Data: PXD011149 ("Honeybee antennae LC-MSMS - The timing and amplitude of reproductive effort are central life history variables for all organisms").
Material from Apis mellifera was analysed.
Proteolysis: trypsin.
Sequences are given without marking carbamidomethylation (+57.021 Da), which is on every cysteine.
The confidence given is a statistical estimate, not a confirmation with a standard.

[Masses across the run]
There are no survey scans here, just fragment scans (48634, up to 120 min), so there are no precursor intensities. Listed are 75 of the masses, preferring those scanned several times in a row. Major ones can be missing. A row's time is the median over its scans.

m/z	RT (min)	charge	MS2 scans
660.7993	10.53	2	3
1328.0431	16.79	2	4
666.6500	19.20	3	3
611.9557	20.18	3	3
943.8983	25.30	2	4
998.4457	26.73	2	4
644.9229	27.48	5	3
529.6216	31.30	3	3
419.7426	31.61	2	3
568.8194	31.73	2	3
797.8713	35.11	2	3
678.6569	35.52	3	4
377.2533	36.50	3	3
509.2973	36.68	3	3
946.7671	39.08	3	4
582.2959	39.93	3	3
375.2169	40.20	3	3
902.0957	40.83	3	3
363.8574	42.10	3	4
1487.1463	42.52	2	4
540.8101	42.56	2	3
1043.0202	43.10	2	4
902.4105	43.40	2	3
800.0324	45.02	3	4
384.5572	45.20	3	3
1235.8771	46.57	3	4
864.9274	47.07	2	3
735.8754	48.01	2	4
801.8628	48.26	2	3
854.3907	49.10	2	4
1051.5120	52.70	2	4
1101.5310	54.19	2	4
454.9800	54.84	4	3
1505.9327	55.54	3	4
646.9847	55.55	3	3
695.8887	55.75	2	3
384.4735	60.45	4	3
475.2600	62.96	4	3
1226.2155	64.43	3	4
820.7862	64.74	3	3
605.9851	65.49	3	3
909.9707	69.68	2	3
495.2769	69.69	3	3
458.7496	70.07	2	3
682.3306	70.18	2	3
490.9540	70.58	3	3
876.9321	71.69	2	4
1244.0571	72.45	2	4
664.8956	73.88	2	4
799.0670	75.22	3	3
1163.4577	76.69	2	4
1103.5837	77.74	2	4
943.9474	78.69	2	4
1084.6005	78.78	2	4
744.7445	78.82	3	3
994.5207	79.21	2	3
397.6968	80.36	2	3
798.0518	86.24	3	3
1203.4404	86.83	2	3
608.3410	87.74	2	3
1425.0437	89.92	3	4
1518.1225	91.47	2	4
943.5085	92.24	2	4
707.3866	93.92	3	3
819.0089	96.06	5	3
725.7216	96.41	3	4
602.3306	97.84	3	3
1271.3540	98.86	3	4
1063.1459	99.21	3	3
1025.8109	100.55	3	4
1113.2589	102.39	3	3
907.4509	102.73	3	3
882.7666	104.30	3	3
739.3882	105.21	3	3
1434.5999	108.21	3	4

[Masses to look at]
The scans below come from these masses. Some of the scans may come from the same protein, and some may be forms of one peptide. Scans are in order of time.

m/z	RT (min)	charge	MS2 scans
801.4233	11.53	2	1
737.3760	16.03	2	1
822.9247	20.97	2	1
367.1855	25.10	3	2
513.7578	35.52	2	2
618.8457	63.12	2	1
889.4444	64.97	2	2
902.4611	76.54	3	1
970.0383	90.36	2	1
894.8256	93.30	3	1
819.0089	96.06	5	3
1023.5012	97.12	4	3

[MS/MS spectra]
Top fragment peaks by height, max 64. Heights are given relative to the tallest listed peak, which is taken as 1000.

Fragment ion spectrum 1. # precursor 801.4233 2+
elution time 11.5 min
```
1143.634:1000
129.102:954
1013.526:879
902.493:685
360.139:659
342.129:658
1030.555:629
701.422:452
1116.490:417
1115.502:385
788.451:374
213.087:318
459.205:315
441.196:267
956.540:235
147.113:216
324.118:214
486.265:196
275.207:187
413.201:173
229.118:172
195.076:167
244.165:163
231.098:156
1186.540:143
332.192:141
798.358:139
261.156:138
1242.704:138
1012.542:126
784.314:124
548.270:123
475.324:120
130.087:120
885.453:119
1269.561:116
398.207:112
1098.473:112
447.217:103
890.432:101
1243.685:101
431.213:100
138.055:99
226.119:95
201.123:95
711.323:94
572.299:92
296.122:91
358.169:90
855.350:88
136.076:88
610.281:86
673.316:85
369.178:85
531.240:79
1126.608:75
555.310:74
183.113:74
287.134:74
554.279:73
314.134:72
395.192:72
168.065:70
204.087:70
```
Interpretation: ETEVIQNSPETVKK 99%
Fragment ions:
y1	147.11
y2	275.21
y4	475.32
y6	701.42
y7	788.45
y8	902.49
y9	1030.56
y10	1143.63
y11	1242.70
b2	231.10
b3	360.14
b4	459.21
b5	572.30
y1-H2O	129.10
y1-NH3	130.09
y9-H2O	1012.54
y9-NH3	1013.53
y10-NH3	1126.61
b2-H2O	213.09
b3-H2O	342.13
b4-H2O	441.20
b5-H2O	554.28
a4	431.21
internal TV-H2O	183.11
internal TV	201.12
internal EV	229.12
internal SPE-H2O	296.12
internal SPE	314.13
internal PETVK	555.31
Likely co-fragmented peptide: KTGQAPGYSYTDANK [z=2] - y2 261.16, y3 332.19, y4 447.22, b5 486.27, y5 548.27, y7 798.36, b9 890.43, y10 1115.50, y11 1186.54

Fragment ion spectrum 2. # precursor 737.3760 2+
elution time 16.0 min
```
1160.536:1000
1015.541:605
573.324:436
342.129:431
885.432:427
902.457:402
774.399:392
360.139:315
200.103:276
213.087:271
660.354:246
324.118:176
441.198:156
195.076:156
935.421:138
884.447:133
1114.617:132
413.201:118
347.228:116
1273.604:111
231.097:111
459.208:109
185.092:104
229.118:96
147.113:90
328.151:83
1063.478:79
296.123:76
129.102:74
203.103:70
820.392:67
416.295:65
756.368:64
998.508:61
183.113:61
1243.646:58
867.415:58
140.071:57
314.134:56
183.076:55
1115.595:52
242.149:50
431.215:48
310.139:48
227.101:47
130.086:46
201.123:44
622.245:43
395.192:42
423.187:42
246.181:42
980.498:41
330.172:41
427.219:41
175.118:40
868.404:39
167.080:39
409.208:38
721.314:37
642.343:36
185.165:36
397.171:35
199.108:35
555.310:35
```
Compared with scan 1, the neutral mass is about 128.09 Da lighter. The peaks in common include that scan's b2, b3, b4 and y1. Shifted by that mass: that scan's y4 to 347.23 (y3 here), y6 to 573.32 (y5 here), y7 to 660.35 (y6 here), y8 to 774.40 (y7 here), y9 to 902.46 (y8 here).
Interpretation: ETEVIQNSPETVK 99%
Fragment ions:
y1	147.11
y2	246.18
y3	347.23
y5	573.32
y6	660.35
y7	774.40
y8	902.46
y9	1015.54
y10	1114.62
y11	1243.65
b2	231.10
b3	360.14
b4	459.21
y1-H2O	129.10
y1-NH3	130.09
y5-H2O	555.31
y6-H2O	642.34
y8-H2O	884.45
y8-NH3	885.43
y9-NH3	998.51
b2-H2O	213.09
b3-H2O	342.13
b4-H2O	441.20
a2	203.10
a4	431.22
internal SP-H2O	167.08
internal TV-H2O	183.11
internal SP	185.09
internal PE-CO	199.11
internal TV	201.12
internal PE	227.10
internal EV	229.12
internal IQ	242.15
internal SPE-H2O	296.12
internal PET-H2O	310.14
internal SPE	314.13
internal PET	328.15
internal PETV	427.22

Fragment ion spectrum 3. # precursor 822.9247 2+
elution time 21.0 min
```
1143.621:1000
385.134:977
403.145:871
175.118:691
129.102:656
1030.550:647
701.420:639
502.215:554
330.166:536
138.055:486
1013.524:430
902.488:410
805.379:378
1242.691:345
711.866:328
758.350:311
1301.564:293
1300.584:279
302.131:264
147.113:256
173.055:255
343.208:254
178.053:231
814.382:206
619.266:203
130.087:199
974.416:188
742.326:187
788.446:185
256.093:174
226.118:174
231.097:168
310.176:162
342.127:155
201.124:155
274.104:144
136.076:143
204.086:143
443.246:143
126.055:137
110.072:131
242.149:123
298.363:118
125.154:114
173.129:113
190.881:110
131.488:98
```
Relative to scan 1, the neutral mass is about 43.00 Da heavier. Shared peaks include scan 1's y1, y6, y7, y8, y9, y10 and y11. Moved by the same mass: that scan's b2 to 274.10, b3 to 403.15, b4 to 502.22.
Interpretation: (+43.01)-ETEVIQNSPETVKK 90%
Fragment ions:
y1	147.11
y6	701.42
y7	788.45
y8	902.49
y9	1030.55
y10	1143.62
y11	1242.69
b1	173.06
b2	274.10
b3	403.15
b4	502.22
y1-H2O	129.10
y1-NH3	130.09
y8-NH3++	443.25
y9-NH3	1013.52
b2-H2O	256.09
b3-H2O	385.13
internal TV-CO	173.13
internal TV	201.12
internal TE	231.10
internal IQ	242.15
internal TEV	330.17

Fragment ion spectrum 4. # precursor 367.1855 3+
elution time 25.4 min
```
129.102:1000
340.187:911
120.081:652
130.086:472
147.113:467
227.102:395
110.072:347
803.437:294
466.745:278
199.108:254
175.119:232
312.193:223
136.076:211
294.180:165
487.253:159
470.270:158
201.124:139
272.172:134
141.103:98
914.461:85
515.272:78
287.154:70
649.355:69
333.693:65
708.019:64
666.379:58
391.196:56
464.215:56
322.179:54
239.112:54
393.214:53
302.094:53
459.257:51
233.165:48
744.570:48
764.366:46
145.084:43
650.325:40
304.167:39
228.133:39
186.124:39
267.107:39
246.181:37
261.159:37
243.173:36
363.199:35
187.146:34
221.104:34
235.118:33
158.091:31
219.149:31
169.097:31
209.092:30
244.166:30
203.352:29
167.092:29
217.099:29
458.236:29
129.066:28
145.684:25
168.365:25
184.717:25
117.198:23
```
Interpretation: unknown

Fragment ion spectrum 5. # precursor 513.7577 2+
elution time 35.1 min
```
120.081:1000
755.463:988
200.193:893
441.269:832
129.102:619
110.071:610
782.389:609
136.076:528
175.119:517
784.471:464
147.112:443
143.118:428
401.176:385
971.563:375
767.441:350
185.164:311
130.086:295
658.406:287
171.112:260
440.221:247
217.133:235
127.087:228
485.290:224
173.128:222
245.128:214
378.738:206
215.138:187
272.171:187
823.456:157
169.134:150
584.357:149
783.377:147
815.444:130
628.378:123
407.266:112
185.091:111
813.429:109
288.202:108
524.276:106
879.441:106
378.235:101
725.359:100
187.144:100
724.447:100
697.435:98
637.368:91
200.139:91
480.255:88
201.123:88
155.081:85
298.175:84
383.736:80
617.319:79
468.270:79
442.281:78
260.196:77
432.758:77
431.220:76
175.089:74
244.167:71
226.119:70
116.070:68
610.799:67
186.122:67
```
Interpretation: FPGTGCFIK 99%
Fragment ions:
y1	147.11
y2	260.20
y3	407.27
y6	725.36
y7	782.39
y8	879.44
y8++	440.22
b2	245.13
y1-H2O	129.10
y1-NH3	130.09
y8-H2O++	431.22
a2	217.13
F immonium	120.08

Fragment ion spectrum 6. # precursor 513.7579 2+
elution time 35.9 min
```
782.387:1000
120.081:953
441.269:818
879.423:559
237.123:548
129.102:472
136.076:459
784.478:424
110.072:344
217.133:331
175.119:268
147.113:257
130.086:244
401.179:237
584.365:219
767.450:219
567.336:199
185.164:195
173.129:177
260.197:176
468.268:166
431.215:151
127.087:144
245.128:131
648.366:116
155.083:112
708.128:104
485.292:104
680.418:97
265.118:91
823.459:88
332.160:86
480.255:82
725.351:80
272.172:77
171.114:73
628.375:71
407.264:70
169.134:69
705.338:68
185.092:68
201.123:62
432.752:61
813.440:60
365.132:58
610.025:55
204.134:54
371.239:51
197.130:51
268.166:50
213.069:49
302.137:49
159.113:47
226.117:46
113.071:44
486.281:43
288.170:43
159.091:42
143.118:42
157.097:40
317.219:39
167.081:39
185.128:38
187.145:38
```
The same precursor as scan 5. The peaks in common include that scan's b2, y1, y2, y3 and y7.
Interpretation: FPGTGCFIK 99%
Fragment ions:
y1	147.11
y2	260.20
y3	407.26
y7	782.39
b2	245.13
y1-H2O	129.10
y1-NH3	130.09
y8-H2O++	431.22
a2	217.13
F immonium	120.08

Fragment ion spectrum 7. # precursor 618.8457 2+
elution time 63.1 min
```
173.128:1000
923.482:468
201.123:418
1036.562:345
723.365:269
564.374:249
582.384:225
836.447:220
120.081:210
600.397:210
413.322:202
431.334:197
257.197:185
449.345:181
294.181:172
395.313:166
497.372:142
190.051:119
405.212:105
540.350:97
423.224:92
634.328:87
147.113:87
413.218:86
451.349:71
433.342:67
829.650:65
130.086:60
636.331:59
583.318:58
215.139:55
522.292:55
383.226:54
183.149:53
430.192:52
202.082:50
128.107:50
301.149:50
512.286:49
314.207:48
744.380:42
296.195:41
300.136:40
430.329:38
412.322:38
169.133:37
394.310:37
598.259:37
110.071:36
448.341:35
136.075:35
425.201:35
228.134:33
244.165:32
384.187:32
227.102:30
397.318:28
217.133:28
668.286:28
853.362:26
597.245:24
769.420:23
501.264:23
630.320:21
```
Interpretation: SILSLSNVEFK 99%
Fragment ions:
y1	147.11
y2	294.18
y3	423.22
y4	522.29
y5	636.33
y6	723.37
y7	836.45
y8	923.48
y9	1036.56
b2	201.12
b3	314.21
y1-NH3	130.09
y3-H2O	405.21
b3-H2O	296.20
b4-H2O	383.23
a2	173.13
internal SN	202.08
internal SNV	301.15
internal SNVE	430.19
F immonium	120.08
Likely co-fragmented peptide: KQGLLPLTFANAGDYDK [z=3] - y3 425.20, b5 540.35, y6 668.29, y8 853.36

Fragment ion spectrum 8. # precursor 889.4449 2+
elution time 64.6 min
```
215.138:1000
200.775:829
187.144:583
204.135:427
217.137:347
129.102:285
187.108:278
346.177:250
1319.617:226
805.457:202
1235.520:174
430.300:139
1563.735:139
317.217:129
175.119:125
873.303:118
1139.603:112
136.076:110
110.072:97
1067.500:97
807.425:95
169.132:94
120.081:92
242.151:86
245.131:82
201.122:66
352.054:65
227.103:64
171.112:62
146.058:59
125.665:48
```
Interpretation: TLMIGDNCNTDILLGK 90%
Fragment ions:
y2	204.14
y3	317.22
y4	430.30
y12	1319.62
y14	1563.74
b2	215.14
b3	346.18
y1-H2O	129.10
y2-NH3	187.11
a2	187.14
internal IG	171.11
internal LM-CO	217.14
internal LM	245.13

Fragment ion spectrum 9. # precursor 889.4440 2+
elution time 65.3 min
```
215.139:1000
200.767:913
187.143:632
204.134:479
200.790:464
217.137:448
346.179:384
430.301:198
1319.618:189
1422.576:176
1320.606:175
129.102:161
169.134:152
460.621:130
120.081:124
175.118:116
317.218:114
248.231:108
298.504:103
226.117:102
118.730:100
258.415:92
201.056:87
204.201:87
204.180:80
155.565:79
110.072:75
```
The same precursor as scan 8. Recurring here: scan 8's b2, b3, y2, y3, y4 and y12.
Interpretation: TLMIGDNCNTDILLGK 90%
Fragment ions:
y2	204.13
y3	317.22
y4	430.30
y12	1319.62
b2	215.14
b3	346.18
y1-H2O	129.10
a2	187.14

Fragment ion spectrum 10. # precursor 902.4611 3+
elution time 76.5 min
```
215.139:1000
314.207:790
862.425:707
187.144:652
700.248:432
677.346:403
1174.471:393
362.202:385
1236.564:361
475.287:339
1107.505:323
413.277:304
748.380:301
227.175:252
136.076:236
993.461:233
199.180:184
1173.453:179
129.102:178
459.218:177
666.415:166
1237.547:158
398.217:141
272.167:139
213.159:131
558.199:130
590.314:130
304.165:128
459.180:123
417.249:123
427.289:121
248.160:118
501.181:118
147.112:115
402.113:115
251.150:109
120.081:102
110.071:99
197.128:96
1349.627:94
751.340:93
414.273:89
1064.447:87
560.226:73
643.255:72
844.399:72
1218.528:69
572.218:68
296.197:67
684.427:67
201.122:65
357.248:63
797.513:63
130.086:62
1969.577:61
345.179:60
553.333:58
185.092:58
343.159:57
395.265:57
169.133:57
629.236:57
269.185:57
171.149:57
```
Interpretation: TLVVLTGITTQNDIENMNASDINTK 99%
Fragment ions:
y1	147.11
y2	248.16
y3	362.20
y4	475.29
y5	590.31
y6	677.35
y7	748.38
y8	862.43
y9	993.46
y10	1107.51
y12	1349.63
b2	215.14
b3	314.21
b4	413.28
b7	684.43
b8	797.51
y1-H2O	129.10
y1-NH3	130.09
y3-NH3	345.18
b2-H2O	197.13
b3-H2O	296.20
b4-H2O	395.27
b7-H2O	666.42
a2	187.14
internal LV	213.16
internal NDI	343.16
internal TQND	459.18

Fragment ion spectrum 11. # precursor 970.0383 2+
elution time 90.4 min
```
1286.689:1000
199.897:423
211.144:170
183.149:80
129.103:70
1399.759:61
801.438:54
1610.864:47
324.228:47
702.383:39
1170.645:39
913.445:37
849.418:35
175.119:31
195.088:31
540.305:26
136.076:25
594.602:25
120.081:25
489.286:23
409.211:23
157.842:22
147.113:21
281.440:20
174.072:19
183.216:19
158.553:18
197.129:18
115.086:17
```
Interpretation: ISEPIIPLNLSCISLNR 90%
Fragment ions:
y1	175.12
y4	489.29
y7	849.42
y11	1286.69
y12	1399.76
b5	540.31
b4-H2O	409.21
internal PI-CO	183.15
internal PI	211.14
internal PII	324.23

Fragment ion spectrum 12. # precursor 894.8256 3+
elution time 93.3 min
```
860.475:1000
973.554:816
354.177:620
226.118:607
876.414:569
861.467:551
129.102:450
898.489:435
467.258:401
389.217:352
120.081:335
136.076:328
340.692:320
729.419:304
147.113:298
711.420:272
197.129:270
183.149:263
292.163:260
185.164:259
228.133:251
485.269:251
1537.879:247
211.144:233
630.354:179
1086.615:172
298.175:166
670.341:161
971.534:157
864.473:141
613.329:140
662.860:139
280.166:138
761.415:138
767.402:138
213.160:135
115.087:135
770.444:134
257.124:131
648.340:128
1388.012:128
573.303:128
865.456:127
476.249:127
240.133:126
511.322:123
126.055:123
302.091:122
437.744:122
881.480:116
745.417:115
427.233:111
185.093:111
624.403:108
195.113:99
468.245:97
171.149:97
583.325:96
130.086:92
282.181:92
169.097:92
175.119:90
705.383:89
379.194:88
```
Interpretation: IVLQGLQGADFTPQQLIMVQQQVK 90%
Fragment ions:
y1	147.11
y5	630.35
y6	729.42
y7	860.48
y8	973.55
y9	1086.62
b2	213.16
b5	511.32
b6	624.40
y1-H2O	129.10
y1-NH3	130.09
y4-NH3	485.27
y5-NH3	613.33
a2	185.16
internal QGA	257.12
internal PQQ	354.18
internal PQQL	467.26
F immonium	120.08

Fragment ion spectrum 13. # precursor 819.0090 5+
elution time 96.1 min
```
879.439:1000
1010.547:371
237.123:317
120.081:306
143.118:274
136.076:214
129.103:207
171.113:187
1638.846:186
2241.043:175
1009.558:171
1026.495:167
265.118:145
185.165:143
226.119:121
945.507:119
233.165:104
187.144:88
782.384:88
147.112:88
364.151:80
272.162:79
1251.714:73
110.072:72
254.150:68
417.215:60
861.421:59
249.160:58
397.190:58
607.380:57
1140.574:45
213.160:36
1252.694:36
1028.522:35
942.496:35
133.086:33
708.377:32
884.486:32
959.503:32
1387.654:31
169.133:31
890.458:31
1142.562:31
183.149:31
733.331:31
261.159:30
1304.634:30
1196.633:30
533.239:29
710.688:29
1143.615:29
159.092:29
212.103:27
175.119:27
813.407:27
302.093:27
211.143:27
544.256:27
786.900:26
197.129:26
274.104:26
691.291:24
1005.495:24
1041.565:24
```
Relative to scan 5, this peptide measures about 3064.51 Da heavier. Recurring here: scan 5's y1, y7 and y8.
Interpretation: AVTYLNDPNVHFIGTNNDIERPSPSANKFPGTGCFIK 60%
Fragment ions:
y1	147.11
y7	782.38
y8	879.44
y9	1026.50
b2	171.11
b3	272.16
y1-H2O	129.10
y8-H2O	861.42
b3-H2O	254.15
b4-H2O	417.22
b15-NH3++	813.41
a2	143.12
internal PN	212.10
internal FI-CO	233.17
internal TY-CO	237.12
internal FI	261.16
internal TY	265.12
internal PNVHFI	708.38
H immonium	110.07
F immonium	120.08
Y immonium	136.08

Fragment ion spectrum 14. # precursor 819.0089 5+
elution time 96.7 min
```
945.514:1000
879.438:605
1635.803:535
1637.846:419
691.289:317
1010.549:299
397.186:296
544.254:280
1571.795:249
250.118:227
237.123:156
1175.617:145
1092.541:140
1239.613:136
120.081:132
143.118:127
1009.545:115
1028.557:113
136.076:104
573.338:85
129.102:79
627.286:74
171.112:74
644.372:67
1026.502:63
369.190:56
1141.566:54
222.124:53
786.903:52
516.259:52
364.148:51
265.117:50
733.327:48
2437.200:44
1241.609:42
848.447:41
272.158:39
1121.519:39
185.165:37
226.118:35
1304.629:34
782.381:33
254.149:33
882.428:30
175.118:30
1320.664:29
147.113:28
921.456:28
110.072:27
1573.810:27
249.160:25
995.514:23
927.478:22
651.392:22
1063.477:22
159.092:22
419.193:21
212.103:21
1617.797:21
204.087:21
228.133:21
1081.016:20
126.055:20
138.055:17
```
Relative to scan 5, the neutral mass is about 3064.51 Da heavier. The peaks in common include that scan's y1, y7 and y8.
Interpretation: AVTYLNDPNVHFIGTNNDIERPSPSANKFPGTGCFIK 60%
Fragment ions:
y1	147.11
y7	782.38
y8	879.44
y9	1026.50
b2	171.11
b3	272.16
y1-H2O	129.10
b3-H2O	254.15
a2	143.12
H immonium	110.07
F immonium	120.08
Y immonium	136.08

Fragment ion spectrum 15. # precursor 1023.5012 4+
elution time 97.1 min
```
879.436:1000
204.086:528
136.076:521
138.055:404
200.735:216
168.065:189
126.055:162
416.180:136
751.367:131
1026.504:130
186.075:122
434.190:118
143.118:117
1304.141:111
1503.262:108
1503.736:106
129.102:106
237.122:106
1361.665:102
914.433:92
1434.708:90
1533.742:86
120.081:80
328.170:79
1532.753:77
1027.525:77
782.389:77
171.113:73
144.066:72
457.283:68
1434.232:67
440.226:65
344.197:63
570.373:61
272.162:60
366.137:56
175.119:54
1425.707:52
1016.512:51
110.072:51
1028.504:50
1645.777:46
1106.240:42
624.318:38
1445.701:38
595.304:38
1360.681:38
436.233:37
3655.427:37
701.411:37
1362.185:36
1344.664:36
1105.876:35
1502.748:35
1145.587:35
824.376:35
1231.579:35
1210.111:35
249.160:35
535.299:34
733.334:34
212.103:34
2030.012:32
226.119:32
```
Compared with scan 5, the neutral mass is about 3064.47 Da heavier. Shared peaks include scan 5's y7, y8 and y8++.
Interpretation: AVTYLNDPNVHFIGTNNDIERPSPSANKFPGTGCFIK 90%
Fragment ions:
y5	624.32
y7	782.39
y8	879.44
y8++	440.23
y9	1026.50
y24++	1304.14
y25++	1360.68
y26++	1434.23
y27++	1502.75
b2	171.11
b3	272.16
y1-H2O	129.10
y26-NH3++	1425.71
a2	143.12
internal PNVHF	595.30
H immonium	110.07
F immonium	120.08
Y immonium	136.08
y27++ 13C	1503.26

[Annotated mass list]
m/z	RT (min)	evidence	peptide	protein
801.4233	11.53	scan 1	ETEVIQNSPETVKK	Glycerol-3-phosphate phosphatase (A0A7M7R7R6)
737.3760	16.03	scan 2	ETEVIQNSPETVK	Glycerol-3-phosphate phosphatase (A0A7M7R7R6)
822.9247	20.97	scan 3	(+43.01)-ETEVIQNSPETVKK	Glycerol-3-phosphate phosphatase (A0A7M7R7R6)
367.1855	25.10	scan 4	unlabelled	-
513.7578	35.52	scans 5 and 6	FPGTGCFIK	Glycerol-3-phosphate phosphatase (A0A7M7R7R6)
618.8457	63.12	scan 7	SILSLSNVEFK	Glycerol-3-phosphate phosphatase (A0A7M7R7R6)
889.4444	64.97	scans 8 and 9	TLMIGDNCNTDILLGK	Glycerol-3-phosphate phosphatase (A0A7M7R7R6)
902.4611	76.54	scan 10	TLVVLTGITTQNDIENMNASDINTK	Glycerol-3-phosphate phosphatase (A0A7M7R7R6)
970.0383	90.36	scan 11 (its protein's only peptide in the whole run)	ISEPIIPLNLSCISLNR	Transmembrane protein 209 (A0A7M7FZA5) (rests on one peptide)
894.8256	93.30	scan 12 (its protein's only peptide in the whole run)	IVLQGLQGADFTPQQLIMVQQQVK	Nucleosome-remodeling factor subunit NURF301 isoform X1 (A0A7M7L541) (rests on one peptide)
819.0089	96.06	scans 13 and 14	AVTYLNDPNVHFIGTNNDIERPSPSANKFPGTGCFIK (uncertain)	Glycerol-3-phosphate phosphatase (A0A7M7R7R6), if the peptide is right
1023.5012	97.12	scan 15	AVTYLNDPNVHFIGTNNDIERPSPSANKFPGTGCFIK	Glycerol-3-phosphate phosphatase (A0A7M7R7R6)

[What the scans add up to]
- Scans 1, 2, 3, 5, 6, 7, 8, 9, 10 and 15: 7 peptides of Glycerol-3-phosphate phosphatase (410071, A0A7M7R7R6). These scans cover residues 5-15, 35-48, 169-205, 240-255 and 261-285 of its 307 residues. Scans 13 and 14 may belong here too.